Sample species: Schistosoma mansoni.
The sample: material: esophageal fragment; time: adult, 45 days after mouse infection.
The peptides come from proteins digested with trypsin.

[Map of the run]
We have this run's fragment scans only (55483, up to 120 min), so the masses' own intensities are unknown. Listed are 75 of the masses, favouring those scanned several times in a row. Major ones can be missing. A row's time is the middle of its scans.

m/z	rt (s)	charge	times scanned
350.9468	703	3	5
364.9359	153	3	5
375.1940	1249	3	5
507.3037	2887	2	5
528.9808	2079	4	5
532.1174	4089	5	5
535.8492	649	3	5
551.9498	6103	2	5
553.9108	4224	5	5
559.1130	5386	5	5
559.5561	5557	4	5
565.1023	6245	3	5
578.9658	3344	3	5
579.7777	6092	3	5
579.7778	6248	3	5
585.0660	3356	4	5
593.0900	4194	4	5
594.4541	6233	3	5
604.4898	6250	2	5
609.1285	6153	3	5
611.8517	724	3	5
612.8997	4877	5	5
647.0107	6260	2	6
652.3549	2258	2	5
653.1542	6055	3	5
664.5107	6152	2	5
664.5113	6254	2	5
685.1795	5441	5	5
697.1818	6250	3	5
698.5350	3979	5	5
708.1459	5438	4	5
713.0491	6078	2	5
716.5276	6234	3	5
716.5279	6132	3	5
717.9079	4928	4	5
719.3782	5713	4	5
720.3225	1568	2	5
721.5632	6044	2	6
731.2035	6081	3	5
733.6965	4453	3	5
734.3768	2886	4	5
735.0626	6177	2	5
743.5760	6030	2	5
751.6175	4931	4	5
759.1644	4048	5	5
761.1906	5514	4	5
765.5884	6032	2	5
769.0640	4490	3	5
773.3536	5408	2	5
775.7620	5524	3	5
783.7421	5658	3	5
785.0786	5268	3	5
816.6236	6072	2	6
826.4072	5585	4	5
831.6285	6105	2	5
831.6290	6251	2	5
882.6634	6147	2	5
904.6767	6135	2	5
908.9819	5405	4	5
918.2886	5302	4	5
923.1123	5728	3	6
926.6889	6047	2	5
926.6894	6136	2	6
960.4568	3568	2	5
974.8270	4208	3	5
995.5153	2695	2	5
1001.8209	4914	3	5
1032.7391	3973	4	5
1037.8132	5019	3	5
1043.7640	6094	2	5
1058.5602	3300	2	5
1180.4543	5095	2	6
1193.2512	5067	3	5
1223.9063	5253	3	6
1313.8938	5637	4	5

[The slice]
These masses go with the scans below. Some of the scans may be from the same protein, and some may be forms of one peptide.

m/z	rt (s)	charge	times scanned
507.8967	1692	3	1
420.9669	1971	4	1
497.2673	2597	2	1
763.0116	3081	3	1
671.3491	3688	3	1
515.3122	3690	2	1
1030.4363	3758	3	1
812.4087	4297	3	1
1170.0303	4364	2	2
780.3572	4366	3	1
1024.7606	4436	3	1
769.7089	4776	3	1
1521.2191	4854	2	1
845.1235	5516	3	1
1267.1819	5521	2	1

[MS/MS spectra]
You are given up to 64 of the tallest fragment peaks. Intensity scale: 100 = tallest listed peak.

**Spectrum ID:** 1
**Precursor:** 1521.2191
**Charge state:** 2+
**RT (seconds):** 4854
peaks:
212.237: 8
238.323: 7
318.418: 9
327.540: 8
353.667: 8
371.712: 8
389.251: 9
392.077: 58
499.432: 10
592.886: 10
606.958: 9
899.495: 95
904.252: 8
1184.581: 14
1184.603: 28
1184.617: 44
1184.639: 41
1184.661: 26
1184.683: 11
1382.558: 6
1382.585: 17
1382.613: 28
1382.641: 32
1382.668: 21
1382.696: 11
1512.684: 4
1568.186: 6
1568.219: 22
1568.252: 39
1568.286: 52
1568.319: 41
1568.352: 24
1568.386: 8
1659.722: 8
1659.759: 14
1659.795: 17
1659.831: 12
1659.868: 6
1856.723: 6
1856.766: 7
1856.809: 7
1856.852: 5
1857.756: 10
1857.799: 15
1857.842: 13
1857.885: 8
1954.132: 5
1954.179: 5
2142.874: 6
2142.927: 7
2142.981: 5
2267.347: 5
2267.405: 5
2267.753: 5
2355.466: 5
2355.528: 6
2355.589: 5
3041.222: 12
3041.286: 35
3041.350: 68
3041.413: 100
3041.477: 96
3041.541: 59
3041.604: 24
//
Best candidate: none found

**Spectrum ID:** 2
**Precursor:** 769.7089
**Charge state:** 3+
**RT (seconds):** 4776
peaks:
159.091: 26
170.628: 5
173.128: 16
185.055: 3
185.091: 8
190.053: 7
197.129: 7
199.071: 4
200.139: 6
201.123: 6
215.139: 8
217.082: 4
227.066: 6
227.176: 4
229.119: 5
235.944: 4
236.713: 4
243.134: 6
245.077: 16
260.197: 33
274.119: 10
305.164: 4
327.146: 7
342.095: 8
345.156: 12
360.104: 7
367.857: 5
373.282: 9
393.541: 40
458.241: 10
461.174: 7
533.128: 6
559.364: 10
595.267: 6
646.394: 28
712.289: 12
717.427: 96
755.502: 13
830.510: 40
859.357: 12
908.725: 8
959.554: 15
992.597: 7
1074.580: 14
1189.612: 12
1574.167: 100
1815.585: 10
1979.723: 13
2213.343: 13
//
Best candidate: IDTNNNGFIEDDELASWILK (secure)
Protein: Reticulocalbin-3 (A0A3Q0KJY8)
Identified fragments: 717.427: y6, 830.510: y7, 260.197: y2, 646.394: y5, 159.091: imm W, 245.077: internal ED, 959.554: y8, 1074.580: y9, 1189.612: y10, 712.289: b7-NH3, 345.156: internal ASW, 859.357: b8-NH3, 458.241: internal LASW, 559.364: y4, 274.119: internal SW, 373.282: y3, 215.139: internal IE-CO, 342.095: internal EDD-H2O, 360.104: internal EDD, 327.146: internal ASW-H2O, 201.123: a2, 227.066: internal ED-H2O, 243.134: internal IE, 229.119: b2, 217.082: internal DT, 227.176: internal IL, 199.071: internal DT-H2O

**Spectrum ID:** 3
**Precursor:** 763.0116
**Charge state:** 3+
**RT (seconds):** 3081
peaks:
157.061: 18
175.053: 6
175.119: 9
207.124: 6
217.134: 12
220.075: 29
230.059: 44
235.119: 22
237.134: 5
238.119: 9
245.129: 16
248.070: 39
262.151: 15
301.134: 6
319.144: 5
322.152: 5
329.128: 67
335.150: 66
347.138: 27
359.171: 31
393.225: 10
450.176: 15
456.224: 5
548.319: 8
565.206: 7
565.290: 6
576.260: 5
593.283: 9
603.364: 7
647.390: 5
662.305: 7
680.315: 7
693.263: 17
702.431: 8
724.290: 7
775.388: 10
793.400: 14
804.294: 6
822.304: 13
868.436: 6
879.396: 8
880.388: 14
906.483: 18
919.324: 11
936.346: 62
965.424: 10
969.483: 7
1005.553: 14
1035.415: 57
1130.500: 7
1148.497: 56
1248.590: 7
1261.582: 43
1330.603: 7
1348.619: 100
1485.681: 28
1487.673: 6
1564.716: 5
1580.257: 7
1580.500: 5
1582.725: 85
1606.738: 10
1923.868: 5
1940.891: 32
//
Best candidate: C(cam)SVPFNPHSLLVNEQDDC(cam)R (secure)
Protein: ESF1 domain-containing protein (A0A5K4FFU6)
Identified fragments: 1348.619: y11, 1582.725: y13, 329.128: b3-H2O, 335.150: y2, 936.346: y7, 1035.415: y8, 1148.497: y9, 230.059: b2-H2O, 1261.582: y10, 248.070: b2, 1940.891: y16, 359.171: internal PFN, 220.075: a2, 1485.681: y12, 347.138: b3, 235.119: internal PH, 693.263: y5, 245.129: internal PF, 450.176: y3, 822.304: y6, 217.134: internal PF-CO, 919.324: y7-NH3, 175.119: y1, 593.283: internal PFNPH, 548.319: internal PHSLL, 565.206: y4, 1330.603: y11-H2O, 680.315: internal PFNPHS, 804.294: y6-H2O, 207.124: internal PH-CO, 456.224: internal PFNP, 1564.716: y13-H2O, 1923.868: y16-NH3, 322.152: internal PHS, 319.144: a3, 647.390: internal PHSLLV

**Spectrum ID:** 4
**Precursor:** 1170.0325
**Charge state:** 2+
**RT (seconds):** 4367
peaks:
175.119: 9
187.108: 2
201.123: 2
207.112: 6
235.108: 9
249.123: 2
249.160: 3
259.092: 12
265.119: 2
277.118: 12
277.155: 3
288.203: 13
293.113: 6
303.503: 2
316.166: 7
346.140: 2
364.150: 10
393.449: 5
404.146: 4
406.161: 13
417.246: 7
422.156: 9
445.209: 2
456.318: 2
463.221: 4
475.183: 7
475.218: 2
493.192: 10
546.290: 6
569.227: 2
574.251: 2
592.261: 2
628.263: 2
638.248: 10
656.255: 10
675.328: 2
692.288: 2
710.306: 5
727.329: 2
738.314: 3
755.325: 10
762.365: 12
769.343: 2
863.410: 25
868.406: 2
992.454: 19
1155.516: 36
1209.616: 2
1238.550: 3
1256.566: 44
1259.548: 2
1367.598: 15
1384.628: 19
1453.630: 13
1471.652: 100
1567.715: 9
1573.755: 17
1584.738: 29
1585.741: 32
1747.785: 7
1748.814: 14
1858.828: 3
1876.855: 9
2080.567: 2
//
Best candidate: VSFEEYISQTYETSEEELR (secure)
Protein: Reticulocalbin-3 (A0A3Q0KJY8)
Identified fragments: 1471.652: y12, 1256.566: y10, 1155.516: y9, 1585.741: y13 iso1, 1584.738: y13, 863.410: y7, 992.454: y8, 1384.628: y11, 1367.598: y11-NH3, 288.203: y2, 406.161: internal FEE, 259.092: internal EE, 762.365: y6, 277.118: internal FE, 755.325: b6, 493.192: internal SFEE, 364.150: internal SFE, 1567.715: y13-NH3, 422.156: internal EEY, 175.119: y1, 235.108: internal SF, 1876.855: y15, 316.166: b3-H2O, 417.246: y3, 546.290: y4, 293.113: internal EY, 207.112: internal SF-CO, 463.221: b4, 404.146: internal EEY-H2O, 1858.828: y15-H2O, 277.155: internal YI, 249.160: internal YI-CO, 1238.550: y10-H2O, 346.140: internal SFE-H2O, 249.123: internal FE-CO, 592.261: b5, 569.227: internal FEEY, 675.328: y5, 574.251: b5-H2O, 187.108: b2, 201.123: internal IS, 727.329: y12-H2O(2+), 265.119: internal TY, 445.209: b4-H2O, 868.406: b7

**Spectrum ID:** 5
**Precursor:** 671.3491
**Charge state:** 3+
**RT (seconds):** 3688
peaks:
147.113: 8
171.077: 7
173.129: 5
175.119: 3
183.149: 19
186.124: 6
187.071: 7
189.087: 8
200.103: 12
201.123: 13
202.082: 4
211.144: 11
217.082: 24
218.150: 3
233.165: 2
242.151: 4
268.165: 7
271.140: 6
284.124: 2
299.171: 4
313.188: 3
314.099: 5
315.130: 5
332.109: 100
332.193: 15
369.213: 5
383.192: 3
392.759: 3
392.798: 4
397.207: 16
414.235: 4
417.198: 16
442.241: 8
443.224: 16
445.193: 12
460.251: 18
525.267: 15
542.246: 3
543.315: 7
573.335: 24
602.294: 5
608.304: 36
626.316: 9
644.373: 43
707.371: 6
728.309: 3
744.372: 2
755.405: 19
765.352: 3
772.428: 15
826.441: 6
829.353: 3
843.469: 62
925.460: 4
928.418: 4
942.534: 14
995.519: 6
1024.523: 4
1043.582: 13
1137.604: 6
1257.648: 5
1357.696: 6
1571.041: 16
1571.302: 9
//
Best candidate: TDDIPLGEQTVAQAIQNAK (secure)
Protein: Coatomer subunit zeta (G4V8D5)
Identified fragments: 332.109: b3, 843.469: y8, 644.373: y6, 573.335: y5, 217.082: b2, 183.149: internal IP-CO, 755.405: y7-NH3, 460.251: y4, 443.224: y4-NH3, 417.198: a4, 397.207: internal PLGE, 332.193: y3, 772.428: y7, 525.267: internal PLGEQ, 942.534: y9, 1043.582: y10, 201.123: y2-NH3, 445.193: b4, 200.103: internal AQ, 211.144: internal IP, 626.316: internal PLGEQT, 442.241: y4-H2O, 189.087: a2, 147.113: y1, 268.165: internal PLG, 187.071: internal GE, 826.441: y8-NH3, 271.140: internal AQA, 1357.696: y13, 314.099: b3-H2O, 315.130: internal GEQ, 299.171: internal VAQ, 242.151: internal IQ, 218.150: y2, 542.246: b5, 313.188: internal QAI
Further peaks fit a co-eluting peptide: NDPPKEAESFMAQVIVMNHPGEIK, 4+, precursor 671.08. Ions: 543.315: y5, 925.460: y8, 1024.523: y9, 1137.604: y10

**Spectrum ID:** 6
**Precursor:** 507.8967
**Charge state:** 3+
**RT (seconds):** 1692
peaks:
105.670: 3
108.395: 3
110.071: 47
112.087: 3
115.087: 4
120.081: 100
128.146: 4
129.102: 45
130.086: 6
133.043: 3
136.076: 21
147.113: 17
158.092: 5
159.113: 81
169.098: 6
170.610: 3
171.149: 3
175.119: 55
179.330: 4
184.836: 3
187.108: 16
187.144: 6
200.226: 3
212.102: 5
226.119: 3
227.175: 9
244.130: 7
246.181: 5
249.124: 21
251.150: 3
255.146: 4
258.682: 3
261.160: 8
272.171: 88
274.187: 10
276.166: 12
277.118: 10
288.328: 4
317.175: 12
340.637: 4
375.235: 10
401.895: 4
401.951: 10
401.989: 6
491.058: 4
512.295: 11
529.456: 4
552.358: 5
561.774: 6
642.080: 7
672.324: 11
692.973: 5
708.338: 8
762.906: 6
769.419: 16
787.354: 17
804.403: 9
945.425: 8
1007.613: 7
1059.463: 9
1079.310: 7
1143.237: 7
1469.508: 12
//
Best candidate: SVFENGTDC(cam)HVTR (secure)
Protein: Putative polypyrimidine tract binding protein (G4VRP8)
Identified fragments: 120.081: imm F, 159.113: a2, 175.119: y1, 110.071: imm H, 249.124: internal FE-CO, 787.354: y6, 187.108: b2, 276.166: y2, 512.295: y4, 672.324: y5, 277.118: internal FE, 375.235: y3, 1059.463: y9, 945.425: y8, 169.098: b2-H2O, 158.092: y1-NH3, 112.087: imm R-NH3, 133.043: imm C(cam)

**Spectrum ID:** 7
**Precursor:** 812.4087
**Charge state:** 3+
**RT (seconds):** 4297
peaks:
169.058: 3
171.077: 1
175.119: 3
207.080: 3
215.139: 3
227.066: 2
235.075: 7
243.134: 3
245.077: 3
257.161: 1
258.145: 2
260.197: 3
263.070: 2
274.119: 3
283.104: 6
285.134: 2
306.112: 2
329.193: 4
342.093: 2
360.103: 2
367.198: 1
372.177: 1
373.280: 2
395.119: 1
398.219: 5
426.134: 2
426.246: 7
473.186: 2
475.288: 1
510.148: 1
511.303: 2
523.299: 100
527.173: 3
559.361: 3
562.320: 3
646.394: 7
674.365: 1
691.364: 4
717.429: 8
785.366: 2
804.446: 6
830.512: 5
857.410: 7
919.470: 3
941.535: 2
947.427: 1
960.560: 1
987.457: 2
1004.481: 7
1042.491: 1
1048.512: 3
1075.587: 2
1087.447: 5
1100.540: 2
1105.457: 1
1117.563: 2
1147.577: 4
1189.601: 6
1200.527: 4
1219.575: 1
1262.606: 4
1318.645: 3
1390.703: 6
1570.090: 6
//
Compared with scan 2, this peptide measures about 128.10 Da heavier. The peaks in common include scan 2's y2, y3, y4, y5, y6, y7 and y10.
Best candidate: KIDTNNNGFIEDDELASWILK (secure)
Protein: Reticulocalbin-3 (A0A3Q0KJY8)
Identified fragments: 717.429: y6, 646.394: y5, 1004.481: b9, 857.410: b8, 1189.601: y10, 830.512: y7, 260.197: y2, 559.361: y4, 1318.645: y11, 1117.563: b10, 987.457: b9-NH3, 342.093: internal EDD-H2O, 373.280: y3, 360.103: internal EDD, 1100.540: b10-NH3, 473.186: internal IEDD
Further peaks fit a co-eluting peptide: M(ox)SAEIEELKKDVEDLESSLQK, 3+, precursor 813.07. Ions: 235.075: b2, 306.112: b3, 475.288: y4, 562.320: y5, 691.364: y6, 804.446: y7, 919.470: y8, 1048.512: y9, 1147.577: y10, 1262.606: y11, 1390.703: y12

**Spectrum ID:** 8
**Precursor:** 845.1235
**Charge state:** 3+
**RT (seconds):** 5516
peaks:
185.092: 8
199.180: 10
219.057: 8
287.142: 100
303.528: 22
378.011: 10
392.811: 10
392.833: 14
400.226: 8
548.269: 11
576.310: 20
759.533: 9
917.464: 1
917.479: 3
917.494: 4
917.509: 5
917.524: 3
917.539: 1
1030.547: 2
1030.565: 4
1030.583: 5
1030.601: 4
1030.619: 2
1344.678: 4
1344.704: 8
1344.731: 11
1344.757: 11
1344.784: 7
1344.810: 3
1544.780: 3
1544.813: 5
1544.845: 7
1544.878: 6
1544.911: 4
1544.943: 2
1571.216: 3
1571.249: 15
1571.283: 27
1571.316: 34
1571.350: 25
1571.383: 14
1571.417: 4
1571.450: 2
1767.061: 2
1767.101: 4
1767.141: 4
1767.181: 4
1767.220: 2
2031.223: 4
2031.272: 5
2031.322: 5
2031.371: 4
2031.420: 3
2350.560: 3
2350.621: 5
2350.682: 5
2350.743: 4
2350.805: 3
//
Best candidate: (ac)-MLLEPSLYSINSILILDSEGKR (probable)
Protein: Coatomer subunit zeta (G4V8D5)
Identified fragments: 287.142: b2, 576.310: y5, 548.269: internal PSLYS, 1344.757: y12, 400.226: b3, 1544.878: y14, 1030.583: y9, 917.509: y8

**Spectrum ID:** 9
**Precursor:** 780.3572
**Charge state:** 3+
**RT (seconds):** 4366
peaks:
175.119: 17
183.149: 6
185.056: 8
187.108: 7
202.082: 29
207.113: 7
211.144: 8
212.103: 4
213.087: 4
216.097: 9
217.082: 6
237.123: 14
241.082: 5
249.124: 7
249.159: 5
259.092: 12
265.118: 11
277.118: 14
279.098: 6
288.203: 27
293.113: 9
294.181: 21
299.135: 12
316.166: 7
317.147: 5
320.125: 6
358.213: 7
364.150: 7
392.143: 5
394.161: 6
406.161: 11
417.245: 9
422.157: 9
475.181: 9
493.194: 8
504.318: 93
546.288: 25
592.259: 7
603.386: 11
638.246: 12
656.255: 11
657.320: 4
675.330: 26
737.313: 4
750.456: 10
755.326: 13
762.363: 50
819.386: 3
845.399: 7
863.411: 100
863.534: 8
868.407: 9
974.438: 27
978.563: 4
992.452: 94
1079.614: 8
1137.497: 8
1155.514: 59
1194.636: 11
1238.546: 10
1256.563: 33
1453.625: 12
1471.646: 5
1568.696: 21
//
Same neutral mass as scan 4, in a different charge state and at about the same time. Recurring here: that scan's y4, y5, y6, y7, y8, y9, y10 and y12.
Best candidate: VSFEEYISQTYETSEEELR (secure)
Protein: Reticulocalbin-3 (A0A3Q0KJY8)
Identified fragments: 863.411: y7, 992.452: y8, 1155.514: y9, 762.363: y6, 1256.563: y10, 974.438: y8-H2O, 288.203: y2, 675.330: y5, 546.288: y4, 175.119: y1, 277.118: internal FE, 237.123: internal TY-CO, 755.326: b6, 259.092: internal EE, 299.135: internal SQT-H2O, 406.161: internal FEE, 265.118: internal TY, 1238.546: y10-H2O, 417.245: y3, 216.097: internal SQ, 293.113: internal EY, 422.157: internal EEY, 868.407: b7, 493.194: internal SFEE, 1137.497: y9-H2O, 316.166: b3-H2O, 592.259: b5, 364.150: internal SFE, 187.108: b2, 845.399: y7-H2O, 249.124: internal FE-CO, 217.082: internal SE, 394.161: internal TYE, 241.082: internal EE-H2O, 317.147: internal SQT, 1471.646: y12, 657.320: y5-H2O, 737.313: b6-H2O
Further peaks fit a co-eluting peptide: SNYDTDLFVPLFK, 2+, precursor 779.89. Ions: 202.082: b2, 294.181: y2, 504.318: y4, 603.386: y5, 750.456: y6, 863.534: y7, 978.563: y8, 1079.614: y9, 1194.636: y10

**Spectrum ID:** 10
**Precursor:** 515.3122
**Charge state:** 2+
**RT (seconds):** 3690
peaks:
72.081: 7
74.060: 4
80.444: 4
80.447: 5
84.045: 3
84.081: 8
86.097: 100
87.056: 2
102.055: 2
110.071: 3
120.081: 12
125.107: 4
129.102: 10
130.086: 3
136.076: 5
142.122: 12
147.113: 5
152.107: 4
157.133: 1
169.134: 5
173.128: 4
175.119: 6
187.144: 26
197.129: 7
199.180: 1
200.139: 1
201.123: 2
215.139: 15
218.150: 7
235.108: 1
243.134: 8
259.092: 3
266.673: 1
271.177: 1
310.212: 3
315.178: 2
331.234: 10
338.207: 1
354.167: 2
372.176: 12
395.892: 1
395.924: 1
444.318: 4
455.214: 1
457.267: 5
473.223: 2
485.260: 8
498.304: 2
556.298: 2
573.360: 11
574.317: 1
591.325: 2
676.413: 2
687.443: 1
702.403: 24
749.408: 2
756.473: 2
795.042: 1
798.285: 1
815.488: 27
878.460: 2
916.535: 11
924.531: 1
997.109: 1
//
Best candidate: LTLEEILAK (secure)
Protein: Reticulocalbin-3 (A0A3Q0KJY8)
Identified fragments: 86.097: imm L/I, 815.488: y7, 187.144: a2, 702.403: y6, 215.139: b2, 372.176: internal LEE, 573.360: y5, 916.535: y8, 331.234: y3, 129.102: y1-H2O, 84.081: imm K-NH3, 485.260: internal LEEI, 243.134: internal LE, 197.129: b2-H2O, 218.150: y2, 147.113: y1, 457.267: b4, 74.060: imm T, 444.318: y4, 130.086: y1-NH3, 259.092: internal EE, 84.045: imm E-H2O, 310.212: b3-H2O, 102.055: imm E, 473.223: internal TLEE, 354.167: internal LEE-H2O, 201.123: y2-NH3, 200.139: y2-H2O

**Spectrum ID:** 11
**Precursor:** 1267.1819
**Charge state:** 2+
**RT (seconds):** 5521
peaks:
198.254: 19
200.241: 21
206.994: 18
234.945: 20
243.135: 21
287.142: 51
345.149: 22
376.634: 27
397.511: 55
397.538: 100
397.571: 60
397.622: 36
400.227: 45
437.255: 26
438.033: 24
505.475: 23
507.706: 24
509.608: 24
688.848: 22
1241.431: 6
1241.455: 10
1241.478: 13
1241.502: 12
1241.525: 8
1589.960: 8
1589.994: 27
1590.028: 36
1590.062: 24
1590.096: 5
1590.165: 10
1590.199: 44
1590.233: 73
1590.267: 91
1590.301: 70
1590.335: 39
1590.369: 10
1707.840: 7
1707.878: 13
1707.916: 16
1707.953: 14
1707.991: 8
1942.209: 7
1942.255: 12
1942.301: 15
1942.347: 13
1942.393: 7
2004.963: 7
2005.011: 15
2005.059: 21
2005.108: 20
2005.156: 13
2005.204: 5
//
Best candidate: (ac)-MLLEPSLYSINSILILDSEGKR (uncertain)
Protein: Coatomer subunit zeta (G4V8D5), if the peptide is right
Identified fragments: 287.142: b2, 400.227: b3, 2005.108: y18, 1707.916: y15

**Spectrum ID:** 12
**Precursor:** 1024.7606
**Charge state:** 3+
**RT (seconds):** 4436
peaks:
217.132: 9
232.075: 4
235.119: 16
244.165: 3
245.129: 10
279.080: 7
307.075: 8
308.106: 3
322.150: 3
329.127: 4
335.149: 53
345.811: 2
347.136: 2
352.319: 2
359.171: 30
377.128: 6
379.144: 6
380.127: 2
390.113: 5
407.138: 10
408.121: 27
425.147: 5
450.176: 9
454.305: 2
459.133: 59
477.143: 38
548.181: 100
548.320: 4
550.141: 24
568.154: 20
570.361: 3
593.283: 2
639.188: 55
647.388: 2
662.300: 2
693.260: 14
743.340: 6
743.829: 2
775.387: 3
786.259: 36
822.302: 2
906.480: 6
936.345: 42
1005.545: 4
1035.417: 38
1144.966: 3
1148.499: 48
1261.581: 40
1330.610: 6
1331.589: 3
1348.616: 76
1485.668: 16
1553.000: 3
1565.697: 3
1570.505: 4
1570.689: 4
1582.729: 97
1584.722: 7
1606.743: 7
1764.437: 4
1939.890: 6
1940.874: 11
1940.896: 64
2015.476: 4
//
Compared with scan 3, this peptide measures about 785.25 Da heavier. Shared peaks include scan 3's y7, y8, y9, y10, y11, y12, y13 and y16.
Best candidate: C(pyrocam)YTC(cam)AFC(cam)SVPFNPHSLLVNEQDDC(cam)R (favoured)
Protein: ESF1 domain-containing protein (A0A5K4FFU6), if the peptide is right
Identified fragments: 548.181: y4-NH3, 1582.729: y13, 1348.616: y11, 1940.896: y16, 639.188: b5, 335.149: y2, 1148.499: y9, 936.345: y7, 1261.581: y10, 1035.417: y8, 786.259: b6, 359.171: internal PFN, 408.121: b3, 550.141: b4-H2O, 568.154: b4, 1485.668: y12, 235.119: internal PH, 693.260: y5, 245.129: internal PF, 407.138: internal YTC(cam)-H2O, 450.176: y3, 217.132: internal PF-CO, 307.075: b2, 279.080: a2, 379.144: internal C(cam)AF, 743.340: y12(2+), 1330.610: y11-H2O, 390.113: b3-H2O, 425.147: internal YTC(cam), 548.320: internal PHSLL, 232.075: internal C(cam)A, 1565.697: y13-NH3, 1331.589: y11-NH3, 322.150: internal PHS, 308.106: internal FC(cam), 822.302: y6, 593.283: internal PFNPH, 647.388: internal PHSLLV, 380.127: a3, 347.136: y5(2+)

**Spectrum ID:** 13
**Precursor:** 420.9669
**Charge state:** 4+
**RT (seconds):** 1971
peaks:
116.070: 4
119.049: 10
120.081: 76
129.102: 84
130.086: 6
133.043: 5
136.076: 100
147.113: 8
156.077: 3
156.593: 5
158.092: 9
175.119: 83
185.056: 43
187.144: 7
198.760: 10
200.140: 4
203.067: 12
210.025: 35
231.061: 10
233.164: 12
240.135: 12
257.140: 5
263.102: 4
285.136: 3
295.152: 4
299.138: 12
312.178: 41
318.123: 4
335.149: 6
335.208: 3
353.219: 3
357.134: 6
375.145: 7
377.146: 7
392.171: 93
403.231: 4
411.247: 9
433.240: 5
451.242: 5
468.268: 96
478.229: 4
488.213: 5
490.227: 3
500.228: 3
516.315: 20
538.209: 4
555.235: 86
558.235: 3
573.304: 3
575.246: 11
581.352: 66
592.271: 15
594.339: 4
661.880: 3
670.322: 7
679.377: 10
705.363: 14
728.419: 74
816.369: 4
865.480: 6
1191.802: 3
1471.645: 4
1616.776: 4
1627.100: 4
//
Best candidate: DDEKLNTHFIGVHR (secure)
Protein: Reticulocalbin-3 (A0A3Q0KJY8)
Identified fragments: 468.268: y4, 175.119: y1, 120.081: imm F, 728.419: y6, 581.352: y5, 312.178: y2, 203.067: a2, 231.061: b2, 411.247: y3, 158.092: y1-NH3, 865.480: y7, 156.593: y2(2+), 433.240: y7(2+), 257.140: internal HF-CO, 451.242: y4-NH3, 816.369: b7, 295.152: y2-NH3, 500.228: internal NTHF, 285.136: internal HF

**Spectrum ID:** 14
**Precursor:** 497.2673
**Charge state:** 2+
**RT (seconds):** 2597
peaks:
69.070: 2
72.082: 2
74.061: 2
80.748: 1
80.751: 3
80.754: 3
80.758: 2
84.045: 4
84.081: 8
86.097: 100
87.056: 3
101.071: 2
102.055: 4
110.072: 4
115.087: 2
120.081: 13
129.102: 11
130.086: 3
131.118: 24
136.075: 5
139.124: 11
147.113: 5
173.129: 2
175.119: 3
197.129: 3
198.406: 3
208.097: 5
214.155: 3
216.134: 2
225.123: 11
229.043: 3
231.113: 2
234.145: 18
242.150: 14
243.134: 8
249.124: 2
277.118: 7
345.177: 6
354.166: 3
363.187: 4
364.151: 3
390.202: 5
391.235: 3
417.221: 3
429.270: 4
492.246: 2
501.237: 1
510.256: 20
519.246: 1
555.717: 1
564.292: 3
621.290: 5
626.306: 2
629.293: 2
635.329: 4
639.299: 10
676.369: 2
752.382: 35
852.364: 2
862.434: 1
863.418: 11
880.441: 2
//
Best candidate: LQLEFESK (secure)
Protein: Coatomer subunit zeta (G4V8D5)
Identified fragments: 86.097: imm L/I, 752.382: y6, 510.256: y4, 234.145: y2, 242.150: b2, 120.081: imm F, 863.418: y7-NH3, 225.123: b2-NH3, 129.102: y1-H2O, 639.299: y5, 84.081: imm K-NH3, 243.134: internal LE, 277.118: internal EF, 345.177: y3-H2O, 147.113: y1, 390.202: internal LEF, 621.290: y5-H2O, 363.187: y3, 102.055: imm E, 84.045: imm E-H2O, 364.151: internal FES, 214.155: a2, 130.086: y1-NH3, 880.441: y7, 216.134: y2-H2O, 492.246: y4-H2O, 249.124: internal EF-CO, 101.071: imm Q, 519.246: internal LEFE, 862.434: y7-H2O

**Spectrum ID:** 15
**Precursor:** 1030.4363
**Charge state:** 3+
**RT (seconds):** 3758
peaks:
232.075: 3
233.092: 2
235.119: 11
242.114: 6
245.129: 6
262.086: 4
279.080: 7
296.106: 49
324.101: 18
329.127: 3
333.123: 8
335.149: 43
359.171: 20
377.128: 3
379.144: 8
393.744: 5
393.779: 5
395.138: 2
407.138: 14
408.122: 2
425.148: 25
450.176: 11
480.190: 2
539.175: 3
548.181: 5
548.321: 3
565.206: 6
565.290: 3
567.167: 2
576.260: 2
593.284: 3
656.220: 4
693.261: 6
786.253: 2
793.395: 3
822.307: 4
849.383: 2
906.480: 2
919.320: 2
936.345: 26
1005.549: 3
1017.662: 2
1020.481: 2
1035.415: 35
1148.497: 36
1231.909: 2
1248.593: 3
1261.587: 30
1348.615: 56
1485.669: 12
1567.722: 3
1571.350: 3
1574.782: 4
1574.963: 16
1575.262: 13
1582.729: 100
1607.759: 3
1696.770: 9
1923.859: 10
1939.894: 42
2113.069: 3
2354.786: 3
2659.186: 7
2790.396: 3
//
Against scan 3, the neutral mass is about 802.27 Da heavier. The peaks in common include scan 3's y6, y7, y8, y9, y10, y11, y12 and y13.
Best candidate: C(cam)YTC(cam)AFC(cam)SVPFNPHSLLVNEQDDC(cam)R (secure)
Protein: ESF1 domain-containing protein (A0A5K4FFU6)
Identified fragments: 1582.729: y13, 1348.615: y11, 296.106: a2, 335.149: y2, 1148.497: y9, 1035.415: y8, 1261.587: y10, 936.345: y7, 425.148: b3, 359.171: internal PFN, 324.101: b2, 407.138: b3-H2O, 1485.669: y12, 235.119: internal PH, 450.176: y3, 1923.859: y16-NH3, 1696.770: y14, 333.123: internal TC(cam)A, 379.144: internal C(cam)AF, 245.129: internal PF, 693.261: y5, 565.206: y4, 548.181: y4-NH3, 656.220: b5, 262.086: internal TC(cam), 822.307: y6, 232.075: internal C(cam)A, 548.321: internal PHSLL, 539.175: internal C(cam)AFC(cam), 593.284: internal PFNPH, 377.128: internal FC(cam)S-H2O, 395.138: internal FC(cam)S, 1020.481: y17(2+), 919.320: y7-NH3, 567.167: b4-H2O, 480.190: internal TC(cam)AF

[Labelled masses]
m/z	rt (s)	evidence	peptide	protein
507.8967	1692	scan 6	SVFENGTDC(cam)HVTR	Putative polypyrimidine tract binding protein (G4VRP8)
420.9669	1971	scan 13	DDEKLNTHFIGVHR	Reticulocalbin-3 (A0A3Q0KJY8)
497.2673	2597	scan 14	LQLEFESK	Coatomer subunit zeta (G4V8D5)
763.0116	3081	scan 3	C(cam)SVPFNPHSLLVNEQDDC(cam)R	ESF1 domain-containing protein (A0A5K4FFU6)
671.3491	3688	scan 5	TDDIPLGEQTVAQAIQNAK	Coatomer subunit zeta (G4V8D5)
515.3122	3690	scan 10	LTLEEILAK	Reticulocalbin-3 (A0A3Q0KJY8)
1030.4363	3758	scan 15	C(cam)YTC(cam)AFC(cam)SVPFNPHSLLVNEQDDC(cam)R	ESF1 domain-containing protein (A0A5K4FFU6)
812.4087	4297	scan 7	KIDTNNNGFIEDDELASWILK	Reticulocalbin-3 (A0A3Q0KJY8)
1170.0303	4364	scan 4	VSFEEYISQTYETSEEELR	Reticulocalbin-3 (A0A3Q0KJY8)
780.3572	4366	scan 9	VSFEEYISQTYETSEEELR	Reticulocalbin-3 (A0A3Q0KJY8)
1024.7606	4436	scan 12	C(pyrocam)YTC(cam)AFC(cam)SVPFNPHSLLVNEQDDC(cam)R (uncertain)	ESF1 domain-containing protein (A0A5K4FFU6), if the peptide is right
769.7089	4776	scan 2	IDTNNNGFIEDDELASWILK	Reticulocalbin-3 (A0A3Q0KJY8)
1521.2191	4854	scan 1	no label	-
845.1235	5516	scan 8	(ac)-MLLEPSLYSINSILILDSEGKR	Coatomer subunit zeta (G4V8D5)
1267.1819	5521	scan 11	(ac)-MLLEPSLYSINSILILDSEGKR (uncertain)	Coatomer subunit zeta (G4V8D5), if the peptide is right

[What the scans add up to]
- Scans 2, 4, 7, 9, 10 and 13: 5 peptides of Reticulocalbin-3 (A0A3Q0KJY8). These scans cover residues 16-29, 50-70, 95-113 and 253-261 of its 281 residues.
- Scans 3 and 15: 2 peptides of ESF1 domain-containing protein (A0A5K4FFU6). These scans cover residues 28-52 of its 95 residues. Scan 12 may belong here too.
- Scans 5, 8 and 14: 3 peptides of Coatomer subunit zeta (G4V8D5). These scans cover residues 1-22, 37-44 and 148-166 of its 175 residues. Scan 11 may belong here too.